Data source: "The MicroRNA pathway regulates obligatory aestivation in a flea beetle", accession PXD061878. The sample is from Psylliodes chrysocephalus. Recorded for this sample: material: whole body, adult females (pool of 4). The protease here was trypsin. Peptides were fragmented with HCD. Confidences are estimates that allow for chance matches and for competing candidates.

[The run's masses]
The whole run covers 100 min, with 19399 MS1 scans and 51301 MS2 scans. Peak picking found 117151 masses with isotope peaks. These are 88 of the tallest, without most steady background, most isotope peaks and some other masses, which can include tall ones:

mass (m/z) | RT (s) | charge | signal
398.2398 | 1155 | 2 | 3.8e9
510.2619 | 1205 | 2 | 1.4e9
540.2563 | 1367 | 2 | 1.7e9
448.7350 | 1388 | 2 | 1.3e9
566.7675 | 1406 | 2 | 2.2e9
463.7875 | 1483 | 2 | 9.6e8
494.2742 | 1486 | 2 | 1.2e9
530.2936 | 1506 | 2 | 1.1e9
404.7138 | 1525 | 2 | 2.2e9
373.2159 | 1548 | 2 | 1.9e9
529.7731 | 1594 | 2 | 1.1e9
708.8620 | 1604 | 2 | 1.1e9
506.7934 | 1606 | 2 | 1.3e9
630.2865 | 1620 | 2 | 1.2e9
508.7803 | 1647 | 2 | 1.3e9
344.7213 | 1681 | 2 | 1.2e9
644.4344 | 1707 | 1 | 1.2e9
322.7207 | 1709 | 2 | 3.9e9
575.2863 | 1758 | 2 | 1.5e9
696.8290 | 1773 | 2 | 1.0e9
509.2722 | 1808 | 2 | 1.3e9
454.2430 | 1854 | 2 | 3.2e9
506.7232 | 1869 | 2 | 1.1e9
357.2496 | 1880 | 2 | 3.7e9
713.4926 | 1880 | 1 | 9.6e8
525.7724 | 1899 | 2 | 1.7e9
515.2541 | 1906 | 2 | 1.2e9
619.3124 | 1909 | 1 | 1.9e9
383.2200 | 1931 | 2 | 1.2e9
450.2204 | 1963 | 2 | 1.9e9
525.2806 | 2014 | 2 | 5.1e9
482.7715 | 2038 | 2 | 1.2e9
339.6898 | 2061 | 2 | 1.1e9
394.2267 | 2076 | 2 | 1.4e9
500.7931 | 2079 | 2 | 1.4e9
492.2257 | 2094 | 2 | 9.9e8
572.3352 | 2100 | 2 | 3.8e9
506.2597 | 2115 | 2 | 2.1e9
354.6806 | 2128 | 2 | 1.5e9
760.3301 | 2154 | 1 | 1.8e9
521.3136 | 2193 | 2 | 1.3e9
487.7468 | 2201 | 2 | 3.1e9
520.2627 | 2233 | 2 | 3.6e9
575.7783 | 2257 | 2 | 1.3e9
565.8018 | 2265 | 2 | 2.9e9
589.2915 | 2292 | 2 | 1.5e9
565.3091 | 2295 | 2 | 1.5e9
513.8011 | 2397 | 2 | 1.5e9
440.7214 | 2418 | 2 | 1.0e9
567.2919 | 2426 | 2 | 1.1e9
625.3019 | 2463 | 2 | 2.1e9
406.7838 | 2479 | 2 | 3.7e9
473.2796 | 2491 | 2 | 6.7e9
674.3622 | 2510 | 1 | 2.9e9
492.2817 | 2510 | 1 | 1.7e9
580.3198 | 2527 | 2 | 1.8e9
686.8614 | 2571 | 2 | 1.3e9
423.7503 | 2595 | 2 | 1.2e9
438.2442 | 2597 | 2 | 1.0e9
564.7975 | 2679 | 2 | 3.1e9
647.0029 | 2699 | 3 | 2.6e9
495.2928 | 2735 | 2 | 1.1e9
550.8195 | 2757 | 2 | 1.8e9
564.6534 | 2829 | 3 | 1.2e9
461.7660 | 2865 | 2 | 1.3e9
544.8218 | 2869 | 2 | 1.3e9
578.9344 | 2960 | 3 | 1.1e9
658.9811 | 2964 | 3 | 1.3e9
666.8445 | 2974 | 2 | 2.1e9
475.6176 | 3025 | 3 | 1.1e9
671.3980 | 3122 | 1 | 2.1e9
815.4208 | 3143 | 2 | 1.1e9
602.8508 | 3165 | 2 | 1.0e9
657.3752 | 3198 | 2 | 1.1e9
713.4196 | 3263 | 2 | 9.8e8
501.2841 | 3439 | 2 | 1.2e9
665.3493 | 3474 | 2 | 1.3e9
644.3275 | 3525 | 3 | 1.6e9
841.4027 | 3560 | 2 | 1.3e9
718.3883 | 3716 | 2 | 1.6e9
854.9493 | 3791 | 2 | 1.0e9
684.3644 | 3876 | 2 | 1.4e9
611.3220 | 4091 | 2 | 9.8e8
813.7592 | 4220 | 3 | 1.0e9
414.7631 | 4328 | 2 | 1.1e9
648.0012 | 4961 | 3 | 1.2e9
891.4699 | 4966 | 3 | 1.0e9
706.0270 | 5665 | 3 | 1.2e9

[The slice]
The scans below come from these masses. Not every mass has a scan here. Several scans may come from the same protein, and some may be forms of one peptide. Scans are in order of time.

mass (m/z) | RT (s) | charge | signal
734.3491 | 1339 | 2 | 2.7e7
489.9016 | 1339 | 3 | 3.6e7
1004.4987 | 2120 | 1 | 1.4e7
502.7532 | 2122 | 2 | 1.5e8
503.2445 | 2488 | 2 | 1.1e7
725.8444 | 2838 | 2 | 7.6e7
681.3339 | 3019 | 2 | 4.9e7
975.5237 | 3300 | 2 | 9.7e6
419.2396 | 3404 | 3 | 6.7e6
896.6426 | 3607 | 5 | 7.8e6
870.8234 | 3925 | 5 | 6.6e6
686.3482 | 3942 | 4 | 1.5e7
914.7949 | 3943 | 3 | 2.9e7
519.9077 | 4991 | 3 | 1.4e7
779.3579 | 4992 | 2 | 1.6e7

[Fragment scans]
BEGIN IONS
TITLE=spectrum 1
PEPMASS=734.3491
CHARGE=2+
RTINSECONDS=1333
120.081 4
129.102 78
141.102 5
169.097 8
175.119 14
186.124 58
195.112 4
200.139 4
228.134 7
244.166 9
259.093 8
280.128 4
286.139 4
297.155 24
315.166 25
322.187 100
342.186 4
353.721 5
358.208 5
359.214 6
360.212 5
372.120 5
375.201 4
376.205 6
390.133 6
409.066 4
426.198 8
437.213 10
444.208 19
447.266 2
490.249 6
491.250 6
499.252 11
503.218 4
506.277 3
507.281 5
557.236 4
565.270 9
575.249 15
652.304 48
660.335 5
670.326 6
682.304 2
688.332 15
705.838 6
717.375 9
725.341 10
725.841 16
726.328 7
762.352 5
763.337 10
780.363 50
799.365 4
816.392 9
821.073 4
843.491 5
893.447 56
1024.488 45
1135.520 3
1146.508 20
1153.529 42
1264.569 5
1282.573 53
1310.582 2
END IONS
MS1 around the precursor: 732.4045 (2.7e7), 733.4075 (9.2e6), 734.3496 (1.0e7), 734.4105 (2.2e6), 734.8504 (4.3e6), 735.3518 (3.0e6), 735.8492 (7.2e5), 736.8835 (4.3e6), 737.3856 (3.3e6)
Rank 1: GKEEMLQSQDFR
Confidence in the match: very high
Also possible: nothing close
Fragment ions:
- y2, 322.19
- b2, 186.12
- y7, 893.45
- y10, 1282.57
- y6, 780.36
- y5, 652.30
- y8, 1024.49
- y9, 1153.53
- b3, 315.17
- b3-18, 297.16
- b10, 1146.51
- b4, 444.21
- prec-17(2+), 725.84
- b6, 688.33
- b5, 575.25
- y1, 175.12
- y3, 437.21
- y6-17, 763.34
- prec-18(2+), 725.34
- y4, 565.27
- b7, 816.39
- b2-17, 169.10
- b4-18, 426.20
- int EE, 259.09
- int EEM, 390.13
- y11(2+), 705.84
- b6-18, 670.33
- a6, 660.34
- y6-18, 762.35
- y10-18, 1264.57
- int EEM-18, 372.12
- b5-18, 557.24
- int EEML, 503.22
- imm F, 120.08
- b7-17, 799.37
- y9-18, 1135.52

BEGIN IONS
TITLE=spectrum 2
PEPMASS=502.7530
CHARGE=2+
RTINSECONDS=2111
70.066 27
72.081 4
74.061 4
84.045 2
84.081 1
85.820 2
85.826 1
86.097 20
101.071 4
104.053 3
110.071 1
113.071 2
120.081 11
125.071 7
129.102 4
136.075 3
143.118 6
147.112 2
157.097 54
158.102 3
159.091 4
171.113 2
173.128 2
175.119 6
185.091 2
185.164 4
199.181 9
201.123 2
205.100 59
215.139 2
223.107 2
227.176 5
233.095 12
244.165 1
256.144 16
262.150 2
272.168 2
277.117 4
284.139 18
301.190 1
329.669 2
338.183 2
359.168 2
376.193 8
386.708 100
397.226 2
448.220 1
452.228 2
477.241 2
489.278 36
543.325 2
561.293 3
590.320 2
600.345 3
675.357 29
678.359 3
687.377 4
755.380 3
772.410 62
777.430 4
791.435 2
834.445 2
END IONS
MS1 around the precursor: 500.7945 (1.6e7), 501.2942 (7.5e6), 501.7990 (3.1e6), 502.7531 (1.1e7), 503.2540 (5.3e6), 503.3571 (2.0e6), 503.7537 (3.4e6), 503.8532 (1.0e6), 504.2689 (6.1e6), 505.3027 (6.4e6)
Rank 1: TMPWLNSR
Confidence in the match: very high
Also possible: nothing close
Fragment ions:
- y6(2+), 386.71
- y6, 772.41
- a2, 205.10
- y4, 489.28
- y5, 675.36
- imm P, 70.07
- imm L/I, 86.10
- int PW, 284.14
- int PW-28, 256.14
- b2, 233.10
- y3, 376.19
- y1, 175.12
- imm W, 159.09
- a1, 74.06
- imm M, 104.05
- y6-17, 755.38
- y2, 262.15
- int PWL, 397.23
- y7(2+), 452.23
- y3-17, 359.17
- y5-17(2+), 329.67
- y5(2+), 338.18

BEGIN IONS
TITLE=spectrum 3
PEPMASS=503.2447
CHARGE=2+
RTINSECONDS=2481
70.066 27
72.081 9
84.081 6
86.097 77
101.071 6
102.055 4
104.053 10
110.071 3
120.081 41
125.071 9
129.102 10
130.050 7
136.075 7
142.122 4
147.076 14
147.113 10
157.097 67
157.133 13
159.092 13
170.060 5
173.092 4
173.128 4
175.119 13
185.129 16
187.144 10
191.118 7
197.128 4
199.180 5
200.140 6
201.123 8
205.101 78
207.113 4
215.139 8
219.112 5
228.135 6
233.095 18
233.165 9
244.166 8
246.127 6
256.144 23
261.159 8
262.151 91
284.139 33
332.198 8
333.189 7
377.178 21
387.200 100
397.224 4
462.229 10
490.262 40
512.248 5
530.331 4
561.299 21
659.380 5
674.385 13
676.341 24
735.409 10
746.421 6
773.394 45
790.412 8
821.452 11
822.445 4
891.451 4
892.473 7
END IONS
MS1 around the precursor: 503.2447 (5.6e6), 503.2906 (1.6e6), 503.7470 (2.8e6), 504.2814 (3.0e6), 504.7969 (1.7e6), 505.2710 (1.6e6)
Relative to scan 2, the neutral mass is about 0.98 Da heavier. Recurring here: scan 2's b2, y1 and y2. Moved by the same mass, divided by the ion's charge: that scan's y3 to 377.18, y4 to 490.26, y5 to 676.34, y6 to 773.39, y6(2+) to 387.20.
Rank 1: TMPWLN(+0.98)SR
Confidence in the match: very high
Also possible: nothing close
Fragment ions:
- y6(2+), 387.20
- y2, 262.15
- a2, 205.10
- imm L/I, 86.10
- y6, 773.39
- y4, 490.26
- int PW, 284.14
- imm P, 70.07
- y5, 676.34
- int PW-28, 256.14
- y3, 377.18
- b2, 233.10
- y1, 175.12
- imm W, 159.09
- imm M, 104.05
- int PWLN(+0.98), 512.25
- int PWL, 397.22

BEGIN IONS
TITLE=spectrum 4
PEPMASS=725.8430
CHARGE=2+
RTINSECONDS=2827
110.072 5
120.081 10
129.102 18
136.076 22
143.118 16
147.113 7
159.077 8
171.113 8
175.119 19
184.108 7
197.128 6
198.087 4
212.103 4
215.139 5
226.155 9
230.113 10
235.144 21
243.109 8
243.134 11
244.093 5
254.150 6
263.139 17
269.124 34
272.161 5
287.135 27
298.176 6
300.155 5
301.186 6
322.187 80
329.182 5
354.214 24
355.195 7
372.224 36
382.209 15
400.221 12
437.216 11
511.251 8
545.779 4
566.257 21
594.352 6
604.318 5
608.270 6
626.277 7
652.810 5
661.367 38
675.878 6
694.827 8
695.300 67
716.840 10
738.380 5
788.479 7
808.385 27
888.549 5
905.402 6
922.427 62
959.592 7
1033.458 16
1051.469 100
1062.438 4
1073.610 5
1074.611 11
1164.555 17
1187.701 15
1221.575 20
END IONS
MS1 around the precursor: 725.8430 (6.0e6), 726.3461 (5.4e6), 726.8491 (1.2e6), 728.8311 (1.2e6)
Rank 1: AGTGIENIEEDFR
Confidence in the match: very high
Also possible: nothing close
Fragment ions:
- y8, 1051.47
- y2, 322.19
- y5, 695.30
- y7, 922.43
- a5, 372.22
- b4-18, 269.12
- y6, 808.39
- b4, 287.14
- y4, 566.26
- y10, 1221.58
- y1, 175.12
- y9, 1164.56
- int GI-28, 143.12
- y8-18, 1033.46
- b5-18, 382.21
- b5, 400.22
- y3, 437.22
- int IE, 243.13
- b3, 230.11
- prec-18(2+), 716.84
- imm F, 120.08
- int GI, 171.11
- int GT, 159.08
- b6-18, 511.25
- b7-17, 626.28
- y7-17, 905.40
- int TGI-18, 254.15
- y11-18(2+), 652.81
- int GIE, 300.16
- int EN, 244.09
- int IE-28, 215.14
- b8-18, 738.38
- int GTGI, 329.18
- int TGI, 272.16
- b3-18, 212.10

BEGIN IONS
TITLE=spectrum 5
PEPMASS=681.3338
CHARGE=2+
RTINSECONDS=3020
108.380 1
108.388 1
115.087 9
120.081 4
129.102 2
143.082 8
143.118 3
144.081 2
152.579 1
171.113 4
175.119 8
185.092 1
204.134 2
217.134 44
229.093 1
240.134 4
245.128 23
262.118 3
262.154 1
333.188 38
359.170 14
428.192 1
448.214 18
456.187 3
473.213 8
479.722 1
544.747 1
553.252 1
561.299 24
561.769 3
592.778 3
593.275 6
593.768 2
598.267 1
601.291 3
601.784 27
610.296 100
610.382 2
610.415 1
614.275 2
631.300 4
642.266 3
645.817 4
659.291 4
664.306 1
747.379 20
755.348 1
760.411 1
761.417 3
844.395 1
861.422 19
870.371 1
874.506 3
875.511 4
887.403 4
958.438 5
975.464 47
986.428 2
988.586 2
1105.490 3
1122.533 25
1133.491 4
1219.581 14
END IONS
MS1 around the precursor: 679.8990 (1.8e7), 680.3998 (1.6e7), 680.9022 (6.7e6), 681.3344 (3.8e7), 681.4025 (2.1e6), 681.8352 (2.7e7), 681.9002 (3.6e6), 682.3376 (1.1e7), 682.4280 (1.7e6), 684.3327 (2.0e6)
Rank 1: AAPFNNWLDGTR
Confidence in the match: very high
Also possible: nothing close
Fragment ions:
- y10(2+), 610.30
- y8, 975.46
- int PF-28, 217.13
- y3, 333.19
- y10-17(2+), 601.78
- y9, 1122.53
- y5, 561.30
- int PF, 245.13
- y6, 747.38
- y7, 861.42
- y4, 448.21
- y10, 1219.58
- int PFN, 359.17
- a2, 115.09
- int PFNN, 473.21
- b2, 143.08
- y1, 175.12
- y8-17, 958.44
- int PFNNW, 659.29
- b3, 240.13
- imm F, 120.08
- y11(2+), 645.82
- y9(2+), 561.77
- y10-18(2+), 601.29
- int FN, 262.12
- y9-17(2+), 553.25
- y7-17, 844.40
- b6-17, 598.27
- y8-17(2+), 479.72
- int NN, 229.09

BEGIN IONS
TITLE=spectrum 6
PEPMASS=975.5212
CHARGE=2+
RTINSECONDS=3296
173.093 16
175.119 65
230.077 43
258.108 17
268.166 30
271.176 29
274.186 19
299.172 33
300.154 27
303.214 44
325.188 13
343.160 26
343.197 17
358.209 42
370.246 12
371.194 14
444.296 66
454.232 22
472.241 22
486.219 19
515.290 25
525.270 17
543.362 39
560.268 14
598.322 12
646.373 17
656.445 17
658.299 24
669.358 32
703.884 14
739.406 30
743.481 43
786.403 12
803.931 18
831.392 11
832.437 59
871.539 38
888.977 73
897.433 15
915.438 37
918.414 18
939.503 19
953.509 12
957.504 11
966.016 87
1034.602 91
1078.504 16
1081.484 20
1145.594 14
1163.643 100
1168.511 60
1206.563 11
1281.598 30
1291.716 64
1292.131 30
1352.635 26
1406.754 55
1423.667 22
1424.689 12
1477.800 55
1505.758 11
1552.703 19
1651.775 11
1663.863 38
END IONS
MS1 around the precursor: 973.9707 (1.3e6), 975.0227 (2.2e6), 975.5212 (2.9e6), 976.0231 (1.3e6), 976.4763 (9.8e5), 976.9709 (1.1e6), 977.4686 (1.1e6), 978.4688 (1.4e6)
Rank 1: ATLGEADKEYQSIVGLVR isolated at M+1
Confidence in the match: very high
Also possible: nothing close
Fragment ions:
- y10, 1163.64
- y9, 1034.60
- prec-18(2+), 966.02
- y16(2+), 888.98
- y4, 444.30
- y1, 175.12
- y15(2+), 832.44
- y13, 1477.80
- y12, 1406.75
- y7, 743.48
- y5, 543.36
- y8, 871.54
- y15, 1663.86
- b9, 915.44
- b3-18, 268.17
- y13(2+), 739.41
- int LGE, 300.15
- b7, 658.30
- b5, 472.24
- b5-18, 454.23
- y17(2+), 939.50
- y2, 274.19
- y14(2+), 803.93
- b6-18, 525.27
- y6, 656.45
- b4, 343.20
- int GEA, 258.11
- y11(2+), 646.37
- b10, 1078.50
- b2, 173.09
- b9-18, 897.43
- y12(2+), 703.88
- int LGEA, 371.19
- b4-18, 325.19
- b8, 786.40
- y3-17, 370.25
- b14, 1505.76
- b11, 1206.56

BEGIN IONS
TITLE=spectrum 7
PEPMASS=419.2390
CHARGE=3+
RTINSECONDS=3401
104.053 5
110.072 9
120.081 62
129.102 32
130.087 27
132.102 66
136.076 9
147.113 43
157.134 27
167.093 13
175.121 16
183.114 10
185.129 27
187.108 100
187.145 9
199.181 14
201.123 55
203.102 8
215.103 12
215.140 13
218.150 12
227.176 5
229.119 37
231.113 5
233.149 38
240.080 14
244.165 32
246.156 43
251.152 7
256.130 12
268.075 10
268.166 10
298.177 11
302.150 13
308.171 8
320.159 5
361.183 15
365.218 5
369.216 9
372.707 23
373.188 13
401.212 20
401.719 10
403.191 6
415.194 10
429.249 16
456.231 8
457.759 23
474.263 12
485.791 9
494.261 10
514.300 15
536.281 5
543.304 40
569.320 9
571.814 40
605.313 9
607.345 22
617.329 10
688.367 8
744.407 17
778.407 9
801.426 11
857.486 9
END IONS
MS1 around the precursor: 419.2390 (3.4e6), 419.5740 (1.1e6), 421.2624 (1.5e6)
Rank 1: IDILH(+57.02)LEFAK
Confidence in the match: low
Also possible: (+57.02)-IDILHLEFAK [very low]
Fragment ions, taking the likeliest candidate:
- imm F, 120.08
- a2, 201.12
- y1, 147.11
- y9(2+), 571.81
- b2, 229.12
- y1-18, 129.10
- y1-17, 130.09
- y7(2+), 457.76
- y5, 607.35
- y6(2+), 401.21
- y8(2+), 514.30
- y2, 218.15
- y6, 801.43
- y3(2+), 183.11
- y4, 494.26
- imm H, 110.07
- y3, 365.22
- int DILH(+57.02), 536.28

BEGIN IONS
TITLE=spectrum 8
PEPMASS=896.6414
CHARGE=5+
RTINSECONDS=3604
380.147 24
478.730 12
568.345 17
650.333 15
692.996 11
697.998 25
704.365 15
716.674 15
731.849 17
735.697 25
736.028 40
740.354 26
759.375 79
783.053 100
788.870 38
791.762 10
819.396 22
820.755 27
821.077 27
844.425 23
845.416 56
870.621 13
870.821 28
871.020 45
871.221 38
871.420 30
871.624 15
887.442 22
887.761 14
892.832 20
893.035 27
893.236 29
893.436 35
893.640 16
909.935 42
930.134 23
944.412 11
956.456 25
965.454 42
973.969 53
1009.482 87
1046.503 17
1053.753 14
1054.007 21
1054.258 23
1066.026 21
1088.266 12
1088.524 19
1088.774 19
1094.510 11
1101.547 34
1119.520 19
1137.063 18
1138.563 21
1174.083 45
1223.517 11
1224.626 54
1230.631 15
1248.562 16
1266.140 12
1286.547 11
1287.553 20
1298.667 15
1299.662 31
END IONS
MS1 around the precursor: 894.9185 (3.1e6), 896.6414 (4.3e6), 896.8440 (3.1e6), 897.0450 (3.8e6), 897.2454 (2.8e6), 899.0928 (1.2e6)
Rank 1: KHEAFESDLAAHQDRVEQIAAIAQELNTLEYHDSASVNAR isolated at M+2
Confidence in the match: high
Also possible: nothing close
Fragment ions:
- b21(3+), 783.05
- y18(2+), 1009.48
- b20(3+), 759.38
- y15(2+), 845.42
- y17(2+), 973.97
- b21(2+), 1174.08
- y39(5+)+2i, 871.02
- y16(2+), 909.94
- y17-17(2+), 965.45
- b19(3+)+i, 736.03
- y14(2+), 788.87
- y39(5+)+3i, 871.22
- prec-17(5+)+3i, 893.44
- y20(2+), 1101.55
- prec-17(5+)+2i, 893.24
- y39(5+)+i, 870.82
- b22(3+), 820.76
- prec-17(5+)+i, 893.04
- b18(3+), 698.00
- y9, 956.46
- b19(3+), 735.70
- b23(3+), 844.43
- b25(3+), 930.13
- y8, 819.40
- y19(2+), 1066.03
- b20(2+), 1138.56
- prec-17(5+), 892.83
- y10, 1119.52
- y21(2+), 1137.06
- b18(2+), 1046.50
- y13(2+), 731.85
- y11, 1248.56
- y7, 704.37
- b22(2+), 1230.63
- y39(5+), 870.62
- y9(2+), 478.73
- b23(2+), 1266.14
- b8, 944.41
- b19-17(2+), 1094.51

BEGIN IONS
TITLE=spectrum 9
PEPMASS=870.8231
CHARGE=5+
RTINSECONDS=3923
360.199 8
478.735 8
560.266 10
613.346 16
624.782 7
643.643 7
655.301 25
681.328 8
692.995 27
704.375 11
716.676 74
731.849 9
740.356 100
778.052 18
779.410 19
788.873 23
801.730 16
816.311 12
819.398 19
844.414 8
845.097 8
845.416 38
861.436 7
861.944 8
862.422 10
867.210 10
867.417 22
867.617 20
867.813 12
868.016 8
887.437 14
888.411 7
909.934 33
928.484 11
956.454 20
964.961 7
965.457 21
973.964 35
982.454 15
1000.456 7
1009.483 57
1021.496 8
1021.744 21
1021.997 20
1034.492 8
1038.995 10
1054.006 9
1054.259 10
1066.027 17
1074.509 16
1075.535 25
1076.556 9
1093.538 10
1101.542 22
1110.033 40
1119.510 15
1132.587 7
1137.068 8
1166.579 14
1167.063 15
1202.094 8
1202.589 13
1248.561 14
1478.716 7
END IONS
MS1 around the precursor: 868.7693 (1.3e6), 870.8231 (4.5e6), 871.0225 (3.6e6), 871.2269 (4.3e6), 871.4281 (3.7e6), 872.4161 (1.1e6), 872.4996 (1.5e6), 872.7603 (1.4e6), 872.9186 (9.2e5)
Rank 1: HEAFESDLAAHQDRVEQIAAIAQELNTLEYHDSASVNAR isolated at M+1
Confidence in the match: very high
Also possible: nothing close
Fragment ions:
- b20(3+), 740.36
- b19(3+), 716.68
- y18(2+), 1009.48
- b20(2+), 1110.03
- y15(2+), 845.42
- y17(2+), 973.96
- y16(2+), 909.93
- b18(3+), 693.00
- b17(3+), 655.30
- y14(2+), 788.87
- prec-17(5+)+i, 867.42
- y20(2+), 1101.54
- y17-17(2+), 965.46
- prec-17(5+)+2i, 867.62
- y9, 956.45
- y8, 819.40
- b21(3+), 778.05
- y19(2+), 1066.03
- b22(3+), 801.73
- b19(2+), 1074.51
- b17(2+), 982.45
- y10, 1119.51
- b24(3+), 887.44
- y11, 1248.56
- b21(2+), 1166.58
- b22(2+)+i, 1202.59
- b7, 816.31
- prec-17(5+)+3i, 867.81
- y7, 704.38
- prec-17(5+), 867.21
- y10(2+), 560.27
- y29(3+), 1093.54
- b18(2+), 1039.00
- y13(2+), 731.85
- b23(3+), 844.41
- y12(2+), 681.33
- y9(2+), 478.74
- y21(2+), 1137.07
- y3, 360.20
- b22(2+), 1202.09
- b9, 1000.46
- y17-18(2+), 964.96
- y11(2+), 624.78

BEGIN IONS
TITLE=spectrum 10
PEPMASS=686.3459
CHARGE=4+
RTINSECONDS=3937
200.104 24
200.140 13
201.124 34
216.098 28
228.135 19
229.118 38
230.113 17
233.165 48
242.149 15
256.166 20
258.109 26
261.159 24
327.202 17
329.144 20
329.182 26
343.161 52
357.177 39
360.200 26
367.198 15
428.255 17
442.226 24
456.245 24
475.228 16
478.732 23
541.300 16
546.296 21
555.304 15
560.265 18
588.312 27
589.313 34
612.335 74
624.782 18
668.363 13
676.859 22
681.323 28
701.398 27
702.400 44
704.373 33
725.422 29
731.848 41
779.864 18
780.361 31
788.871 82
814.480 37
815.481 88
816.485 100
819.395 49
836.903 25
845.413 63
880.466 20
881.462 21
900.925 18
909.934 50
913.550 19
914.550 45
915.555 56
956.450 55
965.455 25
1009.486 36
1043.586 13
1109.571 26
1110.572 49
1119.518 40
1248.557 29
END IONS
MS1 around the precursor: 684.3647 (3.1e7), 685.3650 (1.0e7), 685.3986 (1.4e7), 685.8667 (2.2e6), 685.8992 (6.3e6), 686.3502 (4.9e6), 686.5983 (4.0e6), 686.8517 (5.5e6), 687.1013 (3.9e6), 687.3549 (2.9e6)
Rank 1: VEQIAAIAQELNTLEYHDSASVNAR
Confidence in the match: very high
Also possible: nothing close
Fragment ions:
- y14(2+), 788.87
- b6, 612.34
- y15(2+), 845.41
- y9, 956.45
- y16(2+), 909.93
- y8, 819.40
- y13(2+), 731.85
- y10, 1119.52
- b3, 357.18
- b2, 229.12
- y18(2+), 1009.49
- a2, 201.12
- y7, 704.37
- y14-17(2+), 780.36
- b7, 725.42
- y11, 1248.56
- y12(2+), 681.32
- int NT, 216.10
- y3, 360.20
- a3, 329.18
- int EQ, 258.11
- y17-17(2+), 965.46
- y15-17(2+), 836.90
- int AQ, 200.10
- y9(2+), 478.73
- y5, 546.30
- int IAA, 256.17
- int AQE, 329.14
- int LN, 228.14
- y16-18(2+), 900.93
- y10(2+), 560.27
- y14-18(2+), 779.86
- y11(2+), 624.78
- int EQ-28, 230.11
- int AAIA, 327.20
- b5, 541.30
- int QI, 242.15
- int LN-28, 200.14
Likely co-fragmented peptide: LDNLVLIIDANR [z=2] - b3 343.16, b4 456.25, y4 475.23, y5 588.31, y6 701.40, y7 814.48, y8 913.55

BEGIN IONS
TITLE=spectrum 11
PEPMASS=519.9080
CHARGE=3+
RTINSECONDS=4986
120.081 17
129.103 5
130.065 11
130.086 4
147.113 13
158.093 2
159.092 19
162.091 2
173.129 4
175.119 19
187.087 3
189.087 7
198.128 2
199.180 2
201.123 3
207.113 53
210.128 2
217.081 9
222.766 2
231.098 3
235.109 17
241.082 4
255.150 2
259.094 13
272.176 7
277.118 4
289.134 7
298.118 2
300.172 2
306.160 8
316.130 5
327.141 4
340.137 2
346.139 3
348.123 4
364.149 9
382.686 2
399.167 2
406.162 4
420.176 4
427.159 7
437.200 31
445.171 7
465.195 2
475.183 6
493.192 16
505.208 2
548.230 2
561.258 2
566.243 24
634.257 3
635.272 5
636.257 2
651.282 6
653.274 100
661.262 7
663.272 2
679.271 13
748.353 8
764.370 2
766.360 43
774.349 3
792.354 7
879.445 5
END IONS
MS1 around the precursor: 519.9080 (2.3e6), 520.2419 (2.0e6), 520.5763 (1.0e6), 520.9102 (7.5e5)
Rank 1: SFEEWLLSEMMR
Confidence in the match: very high
Also possible: nothing close
Fragment ions:
- y5, 653.27
- a2, 207.11
- y6, 766.36
- y3, 437.20
- y4, 566.24
- imm W, 159.09
- y1, 175.12
- imm F, 120.08
- b2, 235.11
- b4, 493.19
- int EE, 259.09
- b5, 679.27
- int SE, 217.08
- b3, 364.15
- y2, 306.16
- y6-18, 748.35
- b6, 792.35
- y2-17, 289.13
- int EEW, 445.17
- b5-18, 661.26
- int SE-28, 189.09
- int WL-28, 272.18
- int EEW-18, 427.16
- b4-18, 475.18
- a5, 651.28
- int EW, 316.13
- y7, 879.45
- int FEE, 406.16
- int SEM, 348.12
- int FE, 277.12
- int LS-28, 173.13
- y3-17, 420.18
- int EE-18, 241.08
- y5(2+), 327.14
- int EE-28, 231.10
- b6-18, 774.35
- b3-18, 346.14
- int LS, 201.12
- int WL, 300.17
- y4-18, 548.23
- int EW-18, 298.12
- a4, 465.20
- y1-17, 158.09

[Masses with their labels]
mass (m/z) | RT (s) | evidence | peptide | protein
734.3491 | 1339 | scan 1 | GKEEMLQSQDFR | Alpha-actinin, sarcomeric (A0A9P0CRR4)
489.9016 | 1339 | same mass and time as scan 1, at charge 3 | GKEEMLQSQDFR | Alpha-actinin, sarcomeric (A0A9P0CRR4)
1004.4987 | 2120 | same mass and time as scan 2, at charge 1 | TMPWLNSR | Alpha-actinin, sarcomeric (A0A9P0CRR4)
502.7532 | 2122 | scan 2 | TMPWLNSR | Alpha-actinin, sarcomeric (A0A9P0CRR4)
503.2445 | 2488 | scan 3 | TMPWLN(+0.98)SR | Alpha-actinin, sarcomeric (A0A9P0CRR4)
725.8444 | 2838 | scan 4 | AGTGIENIEEDFR | Alpha-actinin, sarcomeric (A0A9P0CRR4)
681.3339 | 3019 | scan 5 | AAPFNNWLDGTR | Alpha-actinin, sarcomeric (A0A9P0CRR4)
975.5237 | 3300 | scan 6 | ATLGEADKEYQSIVGLVR isolated at M+1 | Alpha-actinin, sarcomeric (A0A9P0CRR4)
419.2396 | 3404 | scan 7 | IDILH(+57.02)LEFAK (only a guess) | Alpha-actinin, sarcomeric (A0A9P0CRR4), if the peptide is right
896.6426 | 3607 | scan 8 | KHEAFESDLAAHQDRVEQIAAIAQELNTLEYHDSASVNAR isolated at M+2 | Alpha-actinin, sarcomeric (A0A9P0CRR4)
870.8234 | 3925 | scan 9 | HEAFESDLAAHQDRVEQIAAIAQELNTLEYHDSASVNAR isolated at M+1 | Alpha-actinin, sarcomeric (A0A9P0CRR4)
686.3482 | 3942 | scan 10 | VEQIAAIAQELNTLEYHDSASVNAR | Alpha-actinin, sarcomeric (A0A9P0CRR4)
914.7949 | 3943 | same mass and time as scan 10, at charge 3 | VEQIAAIAQELNTLEYHDSASVNAR | Alpha-actinin, sarcomeric (A0A9P0CRR4)
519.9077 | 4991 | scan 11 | SFEEWLLSEMMR | Alpha-actinin, sarcomeric (A0A9P0CRR4)
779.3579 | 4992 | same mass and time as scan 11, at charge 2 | SFEEWLLSEMMR | Alpha-actinin, sarcomeric (A0A9P0CRR4)

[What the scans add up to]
- Scans 1, 2, 3, 4, 5, 6, 8, 9, 10 and 11: 9 peptides of Alpha-actinin, sarcomeric (PSYICH_LOCUS5733, A0A9P0CRR4). These scans cover residues 54-66, 286-293, 370-381, 405-416, 429-468, 511-522 and 549-566 of its 939 residues. Scan 7 may belong here too.